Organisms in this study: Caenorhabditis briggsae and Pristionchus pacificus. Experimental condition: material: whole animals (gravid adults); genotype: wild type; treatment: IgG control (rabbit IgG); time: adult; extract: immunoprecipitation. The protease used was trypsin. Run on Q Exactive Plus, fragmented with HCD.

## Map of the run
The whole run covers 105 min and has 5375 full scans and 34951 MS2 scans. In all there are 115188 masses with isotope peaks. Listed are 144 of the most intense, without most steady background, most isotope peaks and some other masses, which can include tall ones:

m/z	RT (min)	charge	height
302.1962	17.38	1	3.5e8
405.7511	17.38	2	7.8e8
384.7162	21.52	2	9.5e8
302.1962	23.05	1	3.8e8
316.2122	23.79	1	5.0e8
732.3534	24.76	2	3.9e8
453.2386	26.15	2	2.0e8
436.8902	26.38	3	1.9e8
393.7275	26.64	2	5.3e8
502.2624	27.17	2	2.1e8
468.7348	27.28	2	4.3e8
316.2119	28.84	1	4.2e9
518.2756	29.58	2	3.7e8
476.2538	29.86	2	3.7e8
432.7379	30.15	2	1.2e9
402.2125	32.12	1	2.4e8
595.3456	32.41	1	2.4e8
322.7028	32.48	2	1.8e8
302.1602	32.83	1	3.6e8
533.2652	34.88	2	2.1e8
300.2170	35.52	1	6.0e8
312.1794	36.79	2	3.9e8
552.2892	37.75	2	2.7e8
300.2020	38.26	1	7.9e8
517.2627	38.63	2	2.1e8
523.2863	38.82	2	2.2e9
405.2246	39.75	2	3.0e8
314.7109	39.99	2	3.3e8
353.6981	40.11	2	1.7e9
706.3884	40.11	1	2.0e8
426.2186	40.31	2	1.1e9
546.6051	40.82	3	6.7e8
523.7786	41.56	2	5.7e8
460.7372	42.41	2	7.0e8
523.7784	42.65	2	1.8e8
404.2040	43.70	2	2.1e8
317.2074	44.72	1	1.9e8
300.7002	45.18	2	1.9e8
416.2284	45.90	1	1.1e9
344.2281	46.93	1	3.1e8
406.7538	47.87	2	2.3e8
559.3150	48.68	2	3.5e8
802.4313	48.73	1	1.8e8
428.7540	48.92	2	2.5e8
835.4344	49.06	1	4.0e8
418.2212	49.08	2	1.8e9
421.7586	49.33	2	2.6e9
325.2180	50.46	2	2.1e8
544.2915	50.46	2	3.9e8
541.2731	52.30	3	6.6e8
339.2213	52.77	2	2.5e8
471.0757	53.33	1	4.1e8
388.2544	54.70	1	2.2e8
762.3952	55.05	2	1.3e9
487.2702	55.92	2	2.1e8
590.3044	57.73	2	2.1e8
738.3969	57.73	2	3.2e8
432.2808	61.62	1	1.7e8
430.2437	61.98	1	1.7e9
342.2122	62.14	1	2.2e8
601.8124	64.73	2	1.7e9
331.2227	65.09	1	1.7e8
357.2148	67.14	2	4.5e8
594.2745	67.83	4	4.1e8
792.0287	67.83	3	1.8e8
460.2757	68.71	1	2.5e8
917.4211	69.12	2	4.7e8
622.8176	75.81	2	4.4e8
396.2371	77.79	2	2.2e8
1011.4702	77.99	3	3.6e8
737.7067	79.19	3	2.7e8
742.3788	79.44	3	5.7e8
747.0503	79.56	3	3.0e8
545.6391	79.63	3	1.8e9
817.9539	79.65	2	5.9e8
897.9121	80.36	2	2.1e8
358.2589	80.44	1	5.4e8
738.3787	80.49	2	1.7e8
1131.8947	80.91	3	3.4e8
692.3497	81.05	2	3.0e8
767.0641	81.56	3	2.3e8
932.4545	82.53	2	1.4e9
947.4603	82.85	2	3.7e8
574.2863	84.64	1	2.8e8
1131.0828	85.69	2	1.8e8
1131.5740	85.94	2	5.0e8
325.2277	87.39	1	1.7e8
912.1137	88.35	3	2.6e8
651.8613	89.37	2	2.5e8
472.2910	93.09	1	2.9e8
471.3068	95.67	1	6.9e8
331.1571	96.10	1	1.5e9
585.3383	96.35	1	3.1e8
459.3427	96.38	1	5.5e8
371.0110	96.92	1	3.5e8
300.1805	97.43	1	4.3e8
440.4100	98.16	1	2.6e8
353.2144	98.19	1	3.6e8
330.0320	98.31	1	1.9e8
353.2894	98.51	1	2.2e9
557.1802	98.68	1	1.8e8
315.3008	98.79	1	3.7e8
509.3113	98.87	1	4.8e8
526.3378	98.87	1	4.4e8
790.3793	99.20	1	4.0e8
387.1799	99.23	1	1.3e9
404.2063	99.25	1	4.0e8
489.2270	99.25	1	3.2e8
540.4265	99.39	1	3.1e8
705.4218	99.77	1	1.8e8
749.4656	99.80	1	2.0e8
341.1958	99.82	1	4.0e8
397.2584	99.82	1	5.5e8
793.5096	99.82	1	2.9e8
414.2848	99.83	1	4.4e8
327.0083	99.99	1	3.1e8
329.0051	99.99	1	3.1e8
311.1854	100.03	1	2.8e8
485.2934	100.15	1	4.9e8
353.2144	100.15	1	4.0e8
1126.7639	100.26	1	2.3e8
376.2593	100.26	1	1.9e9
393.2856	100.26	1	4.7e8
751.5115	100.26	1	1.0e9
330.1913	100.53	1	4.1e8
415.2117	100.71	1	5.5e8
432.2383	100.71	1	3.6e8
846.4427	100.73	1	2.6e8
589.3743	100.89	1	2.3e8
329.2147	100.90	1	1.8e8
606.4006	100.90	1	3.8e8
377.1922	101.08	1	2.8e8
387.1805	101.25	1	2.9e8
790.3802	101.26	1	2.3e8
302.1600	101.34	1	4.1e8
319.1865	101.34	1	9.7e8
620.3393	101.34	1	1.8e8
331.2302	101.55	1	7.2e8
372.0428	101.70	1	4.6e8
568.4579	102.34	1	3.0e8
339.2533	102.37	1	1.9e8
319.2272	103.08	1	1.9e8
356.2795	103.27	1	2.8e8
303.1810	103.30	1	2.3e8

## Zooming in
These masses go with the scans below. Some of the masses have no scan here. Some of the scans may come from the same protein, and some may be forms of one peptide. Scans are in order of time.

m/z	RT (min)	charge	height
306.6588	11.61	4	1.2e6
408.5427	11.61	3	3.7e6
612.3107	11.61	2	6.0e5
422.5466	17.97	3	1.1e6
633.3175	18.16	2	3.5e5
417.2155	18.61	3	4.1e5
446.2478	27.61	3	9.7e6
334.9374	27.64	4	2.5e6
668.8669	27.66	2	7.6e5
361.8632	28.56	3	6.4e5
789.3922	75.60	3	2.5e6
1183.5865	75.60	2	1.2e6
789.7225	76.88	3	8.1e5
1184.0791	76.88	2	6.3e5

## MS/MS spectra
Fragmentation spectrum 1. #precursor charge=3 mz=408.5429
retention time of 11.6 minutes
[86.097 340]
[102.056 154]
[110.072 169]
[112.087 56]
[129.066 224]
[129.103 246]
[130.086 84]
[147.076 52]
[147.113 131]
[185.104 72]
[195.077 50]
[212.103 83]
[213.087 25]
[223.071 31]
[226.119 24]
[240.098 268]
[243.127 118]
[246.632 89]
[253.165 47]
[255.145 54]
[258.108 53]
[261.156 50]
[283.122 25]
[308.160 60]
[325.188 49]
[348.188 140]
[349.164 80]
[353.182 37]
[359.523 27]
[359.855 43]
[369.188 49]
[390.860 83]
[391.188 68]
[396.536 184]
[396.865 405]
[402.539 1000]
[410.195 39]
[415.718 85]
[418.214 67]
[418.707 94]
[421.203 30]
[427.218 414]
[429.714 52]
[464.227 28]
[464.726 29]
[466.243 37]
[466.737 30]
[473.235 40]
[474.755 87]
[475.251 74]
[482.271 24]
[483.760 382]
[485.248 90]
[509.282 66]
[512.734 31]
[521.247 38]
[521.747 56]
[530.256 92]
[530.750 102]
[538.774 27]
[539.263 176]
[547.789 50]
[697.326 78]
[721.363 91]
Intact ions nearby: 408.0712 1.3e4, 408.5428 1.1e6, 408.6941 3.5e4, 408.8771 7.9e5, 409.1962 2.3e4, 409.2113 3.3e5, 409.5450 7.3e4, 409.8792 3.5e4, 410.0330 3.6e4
Peaks accounted for:
147.113 y_1
261.156 y_2
348.188 y_3
485.248 y_4
243.127 y_4^2+
697.326 y_6
349.164 y_6^2+
427.218 y_7^2+
483.760 y_8^2+
547.789 y_9^2+
258.108 b_2
539.263 b_9^2+
129.103 y_1-18
130.086 y_1-17
418.214 y_7-18^2+
418.707 y_7-17^2+
474.755 y_8-18^2+
475.251 y_8-17^2+
240.098 b_2-18
353.182 b_3-18
509.282 b_4-18
255.145 b_4-18^2+
721.363 b_6-18
429.714 b_7-18^2+
473.235 b_8-18^2+
530.256 b_9-18^2+
102.056 a_1
402.539 parent-18^3+
213.087 internal PD
369.188 internal RPD
482.271 internal IRPD
86.097 immonium L/I
110.072 immonium H
112.087 immonium R-17
Best hit: EQIRPDHSNK
Reliability: 99%

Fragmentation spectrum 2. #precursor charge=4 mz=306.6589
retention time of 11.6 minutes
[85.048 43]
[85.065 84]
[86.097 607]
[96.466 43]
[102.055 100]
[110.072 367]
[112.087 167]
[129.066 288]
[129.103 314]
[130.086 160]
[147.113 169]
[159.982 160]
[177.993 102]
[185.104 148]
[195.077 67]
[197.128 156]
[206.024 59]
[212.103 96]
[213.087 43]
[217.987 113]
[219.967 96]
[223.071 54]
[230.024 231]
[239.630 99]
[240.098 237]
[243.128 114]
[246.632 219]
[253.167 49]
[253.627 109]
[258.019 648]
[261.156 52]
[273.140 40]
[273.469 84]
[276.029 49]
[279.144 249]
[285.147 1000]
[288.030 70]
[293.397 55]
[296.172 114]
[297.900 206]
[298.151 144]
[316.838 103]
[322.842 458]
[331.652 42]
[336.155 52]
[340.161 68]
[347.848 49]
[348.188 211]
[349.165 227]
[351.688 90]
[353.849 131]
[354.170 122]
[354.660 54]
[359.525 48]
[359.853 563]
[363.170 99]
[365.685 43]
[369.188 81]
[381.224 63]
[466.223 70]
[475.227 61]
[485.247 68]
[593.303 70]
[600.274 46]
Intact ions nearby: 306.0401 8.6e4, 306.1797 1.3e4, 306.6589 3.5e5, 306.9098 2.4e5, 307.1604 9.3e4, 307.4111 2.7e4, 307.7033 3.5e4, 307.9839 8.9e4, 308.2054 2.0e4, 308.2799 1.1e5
Same neutral mass as scan 1, in a different charge state and at about the same time. The peaks in common include scan 1's y_1, y_2, y_3, y_4, y_4^2+ and y_6^2+.
Peaks accounted for:
147.113 y_1
261.156 y_2
348.188 y_3
485.247 y_4
243.128 y_4^2+
600.274 y_5
349.165 y_6^2+
285.147 y_7^3+
322.842 y_8^3+
129.103 y_1-18
130.086 y_1-17
340.161 y_6-18^2+
240.098 b_2-18
354.170 b_3-17
102.055 a_1
369.188 internal RPD
86.097 immonium L/I
110.072 immonium H
112.087 immonium R-17
Best hit: EQIRPDHSNK
Reliability: 99%

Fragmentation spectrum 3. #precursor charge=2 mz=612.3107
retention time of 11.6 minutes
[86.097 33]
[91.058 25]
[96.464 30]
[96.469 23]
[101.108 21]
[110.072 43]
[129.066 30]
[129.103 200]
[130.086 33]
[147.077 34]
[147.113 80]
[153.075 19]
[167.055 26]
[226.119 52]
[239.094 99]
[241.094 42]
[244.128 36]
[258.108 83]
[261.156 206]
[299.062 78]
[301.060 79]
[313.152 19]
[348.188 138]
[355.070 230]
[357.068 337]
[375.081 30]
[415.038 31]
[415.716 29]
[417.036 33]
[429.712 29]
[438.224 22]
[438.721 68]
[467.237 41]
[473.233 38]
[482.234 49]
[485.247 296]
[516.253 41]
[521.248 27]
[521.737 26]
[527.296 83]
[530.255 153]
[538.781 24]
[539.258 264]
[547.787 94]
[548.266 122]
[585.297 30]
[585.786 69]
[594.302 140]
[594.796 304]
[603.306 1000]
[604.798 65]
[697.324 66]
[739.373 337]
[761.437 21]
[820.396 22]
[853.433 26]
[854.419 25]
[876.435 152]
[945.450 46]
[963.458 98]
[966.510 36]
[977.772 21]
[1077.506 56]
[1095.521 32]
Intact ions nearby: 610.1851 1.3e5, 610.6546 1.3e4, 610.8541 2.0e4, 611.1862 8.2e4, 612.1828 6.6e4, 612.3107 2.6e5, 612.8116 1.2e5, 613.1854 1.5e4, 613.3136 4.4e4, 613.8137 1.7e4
The same neutral mass as scan 1, at another charge and at about the same time. The peaks in common include that scan's b_2, b_9^2+, y_1, y_2, y_3, y_4, y_6 and y_9^2+.
Peaks accounted for:
147.113 y_1
261.156 y_2
348.188 y_3
485.247 y_4
697.324 y_6
853.433 y_7
966.510 y_8
547.787 y_9^2+
258.108 b_2
527.296 b_4
739.373 b_6
876.435 b_7
438.721 b_7^2+
963.458 b_8
482.234 b_8^2+
1077.506 b_9
539.258 b_9^2+
129.103 y_1-18
130.086 y_1-17
244.128 y_2-17
467.237 y_4-18
538.781 y_9-18^2+
429.712 b_7-18^2+
945.450 b_8-18
473.233 b_8-18^2+
530.255 b_9-18^2+
603.306 parent-18^2+
86.097 immonium L/I
101.108 immonium K
110.072 immonium H
Best hit: EQIRPDHSNK
Reliability: 99%

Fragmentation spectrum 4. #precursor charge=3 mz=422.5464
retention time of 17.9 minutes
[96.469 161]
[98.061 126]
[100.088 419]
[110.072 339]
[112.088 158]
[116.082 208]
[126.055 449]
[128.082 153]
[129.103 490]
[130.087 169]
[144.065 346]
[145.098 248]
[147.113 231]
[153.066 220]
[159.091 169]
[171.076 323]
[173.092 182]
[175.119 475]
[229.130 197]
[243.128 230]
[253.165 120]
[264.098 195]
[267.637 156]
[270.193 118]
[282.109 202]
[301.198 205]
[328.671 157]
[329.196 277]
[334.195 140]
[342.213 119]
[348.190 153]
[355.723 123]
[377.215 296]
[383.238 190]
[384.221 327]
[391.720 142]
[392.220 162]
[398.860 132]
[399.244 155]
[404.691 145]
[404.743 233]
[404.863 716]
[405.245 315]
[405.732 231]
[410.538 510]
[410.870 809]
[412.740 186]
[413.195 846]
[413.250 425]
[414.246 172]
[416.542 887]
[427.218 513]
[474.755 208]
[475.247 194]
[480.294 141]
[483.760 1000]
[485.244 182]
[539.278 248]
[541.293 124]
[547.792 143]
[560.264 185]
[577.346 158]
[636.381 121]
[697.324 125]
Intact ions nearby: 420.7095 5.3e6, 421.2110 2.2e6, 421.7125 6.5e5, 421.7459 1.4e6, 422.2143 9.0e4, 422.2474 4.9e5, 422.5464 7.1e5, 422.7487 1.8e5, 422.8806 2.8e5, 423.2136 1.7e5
Relative to scan 1, this peptide measures about 42.01 Da heavier. Recurring here: scan 1's y_1, y_3, y_4, y_4^2+, y_6, y_7^2+, y_8^2+ and y_9^2+. Moved by the same mass, divided by the ion's charge: scan 1's b_9^2+ to 560.264.
Peaks accounted for:
147.113 y_1
348.190 y_3
485.244 y_4
243.128 y_4^2+
697.324 y_6
427.218 y_7^2+
483.760 y_8^2+
547.792 y_9^2+
560.264 b_9^2+
129.103 y_1-18
130.087 y_1-17
474.755 y_8-18^2+
475.247 y_8-17^2+
539.278 y_9-17^2+
282.109 b_2-18
144.065 a_1
416.542 parent-18^3+
110.072 immonium H
112.088 immonium R-17
Best hit: [Acetyl]-EQIRPDHSNK
Reliability: 80%

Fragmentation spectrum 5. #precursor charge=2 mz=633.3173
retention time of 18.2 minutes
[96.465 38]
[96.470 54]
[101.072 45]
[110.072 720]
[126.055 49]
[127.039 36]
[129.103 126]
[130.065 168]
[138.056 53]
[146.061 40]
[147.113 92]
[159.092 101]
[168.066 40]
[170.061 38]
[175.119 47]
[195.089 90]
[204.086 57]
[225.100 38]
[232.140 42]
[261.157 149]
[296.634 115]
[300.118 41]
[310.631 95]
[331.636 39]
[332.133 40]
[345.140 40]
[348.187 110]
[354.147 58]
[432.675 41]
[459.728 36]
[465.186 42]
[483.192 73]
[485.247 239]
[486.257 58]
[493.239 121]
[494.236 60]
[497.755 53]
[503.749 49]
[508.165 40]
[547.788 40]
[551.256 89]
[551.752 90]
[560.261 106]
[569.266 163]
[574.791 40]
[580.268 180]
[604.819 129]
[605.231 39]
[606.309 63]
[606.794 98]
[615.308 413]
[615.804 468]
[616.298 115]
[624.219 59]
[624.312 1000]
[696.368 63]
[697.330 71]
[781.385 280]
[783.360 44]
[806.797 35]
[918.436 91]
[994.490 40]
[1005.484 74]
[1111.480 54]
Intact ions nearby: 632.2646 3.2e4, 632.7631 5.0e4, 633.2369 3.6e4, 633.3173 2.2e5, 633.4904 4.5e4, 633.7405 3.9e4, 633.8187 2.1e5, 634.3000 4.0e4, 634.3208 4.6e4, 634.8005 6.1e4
Compared with scan 1, this peptide measures about 42.01 Da heavier. Shared peaks include scan 1's y_1, y_2, y_3, y_4, y_6 and y_9^2+. Moved by the same mass, divided by the ion's charge: scan 1's b_2 to 300.118, b_9^2+ to 560.261.
Peaks accounted for:
147.113 y_1
261.157 y_2
348.187 y_3
485.247 y_4
697.330 y_6
547.788 y_9^2+
300.118 b_2
781.385 b_6
918.436 b_7
459.728 b_7^2+
1005.484 b_8
560.261 b_9^2+
129.103 y_1-18
494.236 b_8-18^2+
551.256 b_9-18^2+
551.752 b_9-17^2+
624.312 parent-18^2+
225.100 internal HS
101.072 immonium Q
110.072 immonium H
Best hit: [Acetyl]-EQIRPDHSNK
Reliability: 75%

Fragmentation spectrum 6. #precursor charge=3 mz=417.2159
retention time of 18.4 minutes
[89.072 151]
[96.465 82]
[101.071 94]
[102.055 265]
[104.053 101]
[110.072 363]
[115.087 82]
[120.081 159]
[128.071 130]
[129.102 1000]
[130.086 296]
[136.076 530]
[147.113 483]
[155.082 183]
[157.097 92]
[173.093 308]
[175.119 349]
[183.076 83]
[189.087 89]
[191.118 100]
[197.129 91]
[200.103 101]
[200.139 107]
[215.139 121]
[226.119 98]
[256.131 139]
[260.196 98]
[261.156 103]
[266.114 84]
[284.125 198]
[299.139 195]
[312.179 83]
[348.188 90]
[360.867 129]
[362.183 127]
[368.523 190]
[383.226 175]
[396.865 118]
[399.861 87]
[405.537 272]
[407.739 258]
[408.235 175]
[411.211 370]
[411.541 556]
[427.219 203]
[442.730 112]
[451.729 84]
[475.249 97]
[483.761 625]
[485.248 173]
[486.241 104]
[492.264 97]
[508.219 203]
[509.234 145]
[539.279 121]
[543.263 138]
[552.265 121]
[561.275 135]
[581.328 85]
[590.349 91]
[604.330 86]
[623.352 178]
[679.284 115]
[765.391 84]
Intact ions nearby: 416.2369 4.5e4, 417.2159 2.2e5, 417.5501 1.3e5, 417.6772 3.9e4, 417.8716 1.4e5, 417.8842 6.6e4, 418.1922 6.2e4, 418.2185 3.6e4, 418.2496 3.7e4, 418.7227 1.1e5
Against scan 1, the neutral mass is about 26.02 Da heavier. Recurring here: scan 1's y_1, y_2, y_3, y_4, y_7^2+ and y_8^2+. Shifted by that mass, divided by the ion's charge: that scan's b_2 to 284.125, b_9^2+ to 552.265.
Peaks accounted for:
147.113 y_1
261.156 y_2
348.188 y_3
485.248 y_4
427.219 y_7^2+
483.761 y_8^2+
284.125 b_2
765.391 b_6
451.729 b_7^2+
552.265 b_9^2+
129.102 y_1-18
130.086 y_1-17
475.249 y_8-17^2+
539.279 y_9-17^2+
266.114 b_2-18
486.241 b_8-18^2+
543.263 b_9-18^2+
128.071 a_1
256.131 a_2
411.211 parent-18^3+
411.541 parent-17^3+
101.071 immonium Q
102.055 immonium E
110.072 immonium H
Best hit: [Delta:H(2)C(2)]-EQIRPDHSNK
Reliability: 75%

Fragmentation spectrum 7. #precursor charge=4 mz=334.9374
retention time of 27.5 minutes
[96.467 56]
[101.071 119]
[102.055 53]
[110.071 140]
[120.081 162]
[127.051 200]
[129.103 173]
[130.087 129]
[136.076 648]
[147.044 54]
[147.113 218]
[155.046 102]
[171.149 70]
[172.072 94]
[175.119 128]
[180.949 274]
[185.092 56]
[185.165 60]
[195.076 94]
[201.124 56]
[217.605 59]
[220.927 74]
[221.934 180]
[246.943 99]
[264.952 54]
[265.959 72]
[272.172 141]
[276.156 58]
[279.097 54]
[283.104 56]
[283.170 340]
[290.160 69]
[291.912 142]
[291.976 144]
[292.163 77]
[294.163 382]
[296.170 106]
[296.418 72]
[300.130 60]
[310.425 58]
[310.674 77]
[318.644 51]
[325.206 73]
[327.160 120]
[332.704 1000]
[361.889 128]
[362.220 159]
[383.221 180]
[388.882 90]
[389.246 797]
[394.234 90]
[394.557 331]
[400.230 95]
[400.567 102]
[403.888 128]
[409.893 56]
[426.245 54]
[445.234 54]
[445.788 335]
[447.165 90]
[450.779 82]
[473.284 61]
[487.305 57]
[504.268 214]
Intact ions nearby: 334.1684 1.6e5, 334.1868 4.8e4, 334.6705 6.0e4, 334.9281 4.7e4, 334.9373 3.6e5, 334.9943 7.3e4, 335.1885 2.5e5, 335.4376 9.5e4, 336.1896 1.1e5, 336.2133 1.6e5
Peaks accounted for:
175.119 y_1
272.172 y_2
283.170 y_4^2+
332.704 y_5^2+
389.246 y_6^2+
445.788 y_7^2+
172.072 b_2
300.130 b_3
447.165 b_4
155.046 b_2-17
283.104 b_3-17
101.071 immonium Q
110.071 immonium H
Best hit: GNQM[Oxidation]ILVHRPR
Reliability: 99%

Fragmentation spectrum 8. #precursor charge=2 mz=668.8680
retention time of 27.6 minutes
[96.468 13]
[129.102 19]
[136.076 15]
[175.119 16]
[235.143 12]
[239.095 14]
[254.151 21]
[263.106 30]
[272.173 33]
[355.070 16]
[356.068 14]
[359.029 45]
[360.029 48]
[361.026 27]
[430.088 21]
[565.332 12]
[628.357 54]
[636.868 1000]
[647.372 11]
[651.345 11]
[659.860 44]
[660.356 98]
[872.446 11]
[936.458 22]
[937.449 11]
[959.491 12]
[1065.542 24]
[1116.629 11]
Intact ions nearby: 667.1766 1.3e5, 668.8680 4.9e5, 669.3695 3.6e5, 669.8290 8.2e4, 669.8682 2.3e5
Peaks accounted for:
175.119 y_1
272.173 y_2
565.332 y_4
1065.542 b_9
647.372 y_5-17
636.868 parent-64^2+
659.860 parent-18^2+
660.356 parent-17^2+
Best hit: GNQM[Oxidation]ILVHRPR
Reliability: 90%

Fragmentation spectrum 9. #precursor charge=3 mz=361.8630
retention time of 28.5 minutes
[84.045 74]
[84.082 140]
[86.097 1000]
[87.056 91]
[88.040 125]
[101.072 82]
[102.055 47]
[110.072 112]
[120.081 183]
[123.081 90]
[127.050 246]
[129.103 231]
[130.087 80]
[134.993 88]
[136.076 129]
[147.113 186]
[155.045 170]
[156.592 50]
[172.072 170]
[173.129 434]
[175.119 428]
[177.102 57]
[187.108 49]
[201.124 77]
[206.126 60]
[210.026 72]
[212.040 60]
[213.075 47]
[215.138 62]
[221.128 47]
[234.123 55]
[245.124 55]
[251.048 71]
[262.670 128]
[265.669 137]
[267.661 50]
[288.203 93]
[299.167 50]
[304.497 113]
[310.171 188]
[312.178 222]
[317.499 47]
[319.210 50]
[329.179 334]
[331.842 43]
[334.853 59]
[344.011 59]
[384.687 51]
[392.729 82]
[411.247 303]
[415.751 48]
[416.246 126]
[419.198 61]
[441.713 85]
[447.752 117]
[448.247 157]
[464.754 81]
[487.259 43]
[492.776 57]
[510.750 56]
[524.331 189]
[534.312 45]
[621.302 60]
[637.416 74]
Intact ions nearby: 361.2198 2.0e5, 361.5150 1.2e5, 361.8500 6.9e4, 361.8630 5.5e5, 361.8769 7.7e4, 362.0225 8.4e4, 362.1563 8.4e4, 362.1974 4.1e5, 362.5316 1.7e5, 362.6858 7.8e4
Compared with scan 7, the neutral mass is about 253.15 Da lighter. The peaks in common include that scan's b_2 and y_1. Shifted by that mass, divided by the ion's charge: scan 7's y_4^2+ to 156.592 (y_2^2+ here), y_5^2+ to 206.126 (y_3^2+ here), y_6^2+ to 262.670 (y_4^2+ here), y_7^2+ to 319.210 (y_5^2+ here).
Peaks accounted for:
175.119 y_1
312.178 y_2
156.592 y_2^2+
411.247 y_3
206.126 y_3^2+
524.331 y_4
262.670 y_4^2+
637.416 y_5
319.210 y_5^2+
392.729 y_6^2+
172.072 b_2
448.247 y_7-17^2+
155.045 b_2-17
84.045 immonium Q-17
86.097 immonium L/I
87.056 immonium N
101.072 immonium Q
110.072 immonium H
Best hit: GNQM[Oxidation]ILVHR
Reliability: 99%

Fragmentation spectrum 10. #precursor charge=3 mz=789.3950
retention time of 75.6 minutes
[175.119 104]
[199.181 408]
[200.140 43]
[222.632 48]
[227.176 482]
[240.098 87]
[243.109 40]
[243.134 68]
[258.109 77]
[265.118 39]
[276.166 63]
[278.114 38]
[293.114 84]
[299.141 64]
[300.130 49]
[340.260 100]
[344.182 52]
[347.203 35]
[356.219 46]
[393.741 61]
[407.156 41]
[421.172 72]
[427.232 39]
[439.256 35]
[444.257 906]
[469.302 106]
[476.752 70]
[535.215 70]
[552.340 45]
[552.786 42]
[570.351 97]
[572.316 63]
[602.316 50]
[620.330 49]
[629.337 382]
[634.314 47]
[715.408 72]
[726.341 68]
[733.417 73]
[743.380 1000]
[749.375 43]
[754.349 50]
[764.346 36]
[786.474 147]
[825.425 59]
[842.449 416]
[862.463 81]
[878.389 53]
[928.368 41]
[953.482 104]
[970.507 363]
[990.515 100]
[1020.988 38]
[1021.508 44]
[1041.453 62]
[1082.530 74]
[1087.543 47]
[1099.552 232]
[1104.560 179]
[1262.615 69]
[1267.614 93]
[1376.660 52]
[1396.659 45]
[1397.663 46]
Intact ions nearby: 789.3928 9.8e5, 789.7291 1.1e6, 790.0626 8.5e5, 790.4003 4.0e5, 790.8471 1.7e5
Peaks accounted for:
175.119 y_1
276.166 y_2
347.203 y_3
444.257 y_4
222.632 y_4^2+
572.316 y_5
629.337 y_6
743.380 y_7
842.449 y_8
970.507 y_9
1099.552 y_10
1262.615 y_11
1376.660 y_12
227.176 b_2
340.260 b_3
469.302 b_4
570.351 b_5
733.417 b_6
862.463 b_7
990.515 b_8
1104.560 b_9
1267.614 b_10
1396.659 b_11
427.232 y_4-17
825.425 y_8-17
953.482 y_9-17
476.752 y_9-18^2+
1082.530 y_10-17
552.340 b_5-18
715.408 b_6-18
199.181 a_2
240.098 internal EQ-18
243.109 internal QN
243.134 internal IE
258.109 internal EQ
265.118 internal TY
278.114 internal NY
293.114 internal YE
300.130 internal NGQ
344.182 internal IET
356.219 internal IIE
407.156 internal NYE
421.172 internal YEQ
535.215 internal YEQN
1397.663 b_11 isotope
Best hit: IIIETYEQNYEQVNGQPATR
Reliability: 99%

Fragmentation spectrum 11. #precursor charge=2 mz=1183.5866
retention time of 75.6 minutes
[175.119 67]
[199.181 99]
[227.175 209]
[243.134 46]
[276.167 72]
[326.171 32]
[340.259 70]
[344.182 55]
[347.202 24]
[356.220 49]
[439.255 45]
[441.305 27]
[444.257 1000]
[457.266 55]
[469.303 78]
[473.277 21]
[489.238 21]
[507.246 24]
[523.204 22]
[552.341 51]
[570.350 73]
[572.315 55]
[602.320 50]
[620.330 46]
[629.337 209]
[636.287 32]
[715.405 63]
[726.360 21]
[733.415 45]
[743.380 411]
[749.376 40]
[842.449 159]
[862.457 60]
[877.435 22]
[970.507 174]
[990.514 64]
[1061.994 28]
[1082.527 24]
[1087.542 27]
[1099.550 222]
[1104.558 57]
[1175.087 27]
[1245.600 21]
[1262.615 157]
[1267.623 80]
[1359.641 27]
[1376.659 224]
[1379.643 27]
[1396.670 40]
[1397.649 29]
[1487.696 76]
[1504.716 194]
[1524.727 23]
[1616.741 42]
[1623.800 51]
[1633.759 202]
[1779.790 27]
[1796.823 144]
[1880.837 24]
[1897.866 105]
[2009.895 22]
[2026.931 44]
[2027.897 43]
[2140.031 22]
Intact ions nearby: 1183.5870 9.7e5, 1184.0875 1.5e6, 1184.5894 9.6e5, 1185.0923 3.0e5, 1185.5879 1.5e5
Same neutral mass as scan 10, at another charge and at about the same time. Shared peaks include that scan's y_5, y_6, y_7, y_8, y_9, y_10, y_11 and y_12.
Peaks accounted for:
175.119 y_1
276.167 y_2
347.202 y_3
444.257 y_4
572.315 y_5
629.337 y_6
743.380 y_7
842.449 y_8
970.507 y_9
1099.550 y_10
1262.615 y_11
1376.659 y_12
1504.716 y_13
1633.759 y_14
1796.823 y_15
1897.866 y_16
227.175 b_2
340.259 b_3
469.303 b_4
570.350 b_5
733.415 b_6
862.457 b_7
990.514 b_8
1104.558 b_9
1267.623 b_10
1396.670 b_11
1524.727 b_12
1623.800 b_13
726.360 y_7-17
1082.527 y_10-17
1359.641 y_12-17
1487.696 y_13-17
1616.741 y_14-17
1779.790 y_15-17
1880.837 y_16-17
2009.895 y_17-17
1061.994 y_18-17^2+
552.341 b_5-18
715.405 b_6-18
1379.643 b_11-17
199.181 a_2
441.305 a_4
243.134 internal IE
326.171 internal IET-18
344.182 internal IET
356.220 internal IIE
457.266 internal IIET
507.246 internal IETY
523.204 internal ETYE
Best hit: IIIETYEQNYEQVNGQPATR
Reliability: 99%

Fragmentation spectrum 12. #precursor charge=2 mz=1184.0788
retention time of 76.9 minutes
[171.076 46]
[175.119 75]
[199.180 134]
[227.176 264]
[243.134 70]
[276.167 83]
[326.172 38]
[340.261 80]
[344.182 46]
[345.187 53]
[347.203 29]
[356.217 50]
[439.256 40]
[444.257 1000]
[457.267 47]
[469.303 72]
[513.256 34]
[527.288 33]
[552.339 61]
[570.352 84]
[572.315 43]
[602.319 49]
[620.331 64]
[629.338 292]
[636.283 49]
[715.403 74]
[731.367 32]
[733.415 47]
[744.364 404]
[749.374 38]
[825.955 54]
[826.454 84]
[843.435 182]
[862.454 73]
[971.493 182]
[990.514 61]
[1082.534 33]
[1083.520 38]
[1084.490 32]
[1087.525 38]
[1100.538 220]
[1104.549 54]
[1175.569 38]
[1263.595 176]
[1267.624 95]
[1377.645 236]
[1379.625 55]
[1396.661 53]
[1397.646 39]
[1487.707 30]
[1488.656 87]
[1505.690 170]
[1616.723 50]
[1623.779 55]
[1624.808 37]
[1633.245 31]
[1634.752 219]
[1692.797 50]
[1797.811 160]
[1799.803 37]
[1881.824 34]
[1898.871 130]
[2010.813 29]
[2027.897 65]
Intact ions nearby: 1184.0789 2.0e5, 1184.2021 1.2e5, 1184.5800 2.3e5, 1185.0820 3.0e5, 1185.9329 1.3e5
Against scan 10, the neutral mass is about 0.98 Da heavier. Shared peaks include scan 10's b_10, b_11, y_1, y_2, y_3, y_4, y_5 and y_6. Shifted by that mass: scan 10's y_7 to 744.364, y_8 to 843.435, y_9 to 971.493, y_10 to 1100.538, y_11 to 1263.595.
Peaks accounted for:
175.119 y_1
276.167 y_2
347.203 y_3
444.257 y_4
572.315 y_5
629.338 y_6
744.364 y_7
843.435 y_8
971.493 y_9
1100.538 y_10
1263.595 y_11
1377.645 y_12
1505.690 y_13
1634.752 y_14
1797.811 y_15
1898.871 y_16
2027.897 y_17
227.176 b_2
340.261 b_3
469.303 b_4
570.352 b_5
733.415 b_6
862.454 b_7
990.514 b_8
1104.549 b_9
1267.624 b_10
1396.661 b_11
1623.779 b_13
1082.534 y_10-18
1083.520 y_10-17
1487.707 y_13-18
1488.656 y_13-17
1616.723 y_14-18
1881.824 y_16-17
552.339 b_5-18
715.403 b_6-18
1087.525 b_9-17
1379.625 b_11-17
199.180 a_2
1175.569 parent-17^2+
243.134 internal IE
326.172 internal IET-18
344.182 internal IET
356.217 internal IIE
457.267 internal IIET
Best hit: IIIETYEQNYEQVN[Deamidated]GQPATR
Reliability: 99%

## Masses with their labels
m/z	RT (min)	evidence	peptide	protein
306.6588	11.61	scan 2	EQIRPDHSNK	Basement membrane-specific heparan sulfate proteoglycan core protein (A0A8R1YA67)
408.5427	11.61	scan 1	EQIRPDHSNK	Basement membrane-specific heparan sulfate proteoglycan core protein (A0A8R1YA67)
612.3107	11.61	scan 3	EQIRPDHSNK	Basement membrane-specific heparan sulfate proteoglycan core protein (A0A8R1YA67)
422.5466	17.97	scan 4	[Acetyl]-EQIRPDHSNK (uncertain)	Basement membrane-specific heparan sulfate proteoglycan core protein (A0A8R1YA67), if the peptide is right
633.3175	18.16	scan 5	[Acetyl]-EQIRPDHSNK (uncertain)	Basement membrane-specific heparan sulfate proteoglycan core protein (A0A8R1YA67), if the peptide is right
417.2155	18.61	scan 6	[Delta:H(2)C(2)]-EQIRPDHSNK (uncertain)	Basement membrane-specific heparan sulfate proteoglycan core protein (A0A8R1YA67), if the peptide is right
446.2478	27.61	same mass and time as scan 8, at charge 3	GNQM[Oxidation]ILVHRPR	Basement membrane-specific heparan sulfate proteoglycan core protein (A0A8R1YA67)
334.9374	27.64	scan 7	GNQM[Oxidation]ILVHRPR	Basement membrane-specific heparan sulfate proteoglycan core protein (A0A8R1YA67)
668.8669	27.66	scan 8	GNQM[Oxidation]ILVHRPR	Basement membrane-specific heparan sulfate proteoglycan core protein (A0A8R1YA67)
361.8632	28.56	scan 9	GNQM[Oxidation]ILVHR	Basement membrane-specific heparan sulfate proteoglycan core protein (A0A8R1YA67)
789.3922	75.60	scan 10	IIIETYEQNYEQVNGQPATR	Basement membrane-specific heparan sulfate proteoglycan core protein (A0A8R1YA67)
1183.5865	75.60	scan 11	IIIETYEQNYEQVNGQPATR	Basement membrane-specific heparan sulfate proteoglycan core protein (A0A8R1YA67)
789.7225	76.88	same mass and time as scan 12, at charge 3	IIIETYEQNYEQVN[Deamidated]GQPATR	Basement membrane-specific heparan sulfate proteoglycan core protein (A0A8R1YA67)
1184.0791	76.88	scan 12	IIIETYEQNYEQVN[Deamidated]GQPATR	Basement membrane-specific heparan sulfate proteoglycan core protein (A0A8R1YA67)

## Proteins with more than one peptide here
- Scans 1, 2, 3, 7, 8, 9, 10, 11 and 12: 4 peptides of Basement membrane-specific heparan sulfate proteoglycan core protein (WBGene00099475, A0A8R1YA67, Pristionchus pacificus). These scans cover residues 1461-1501 of its 4748 residues. Scans 4, 5 and 6 may belong here too.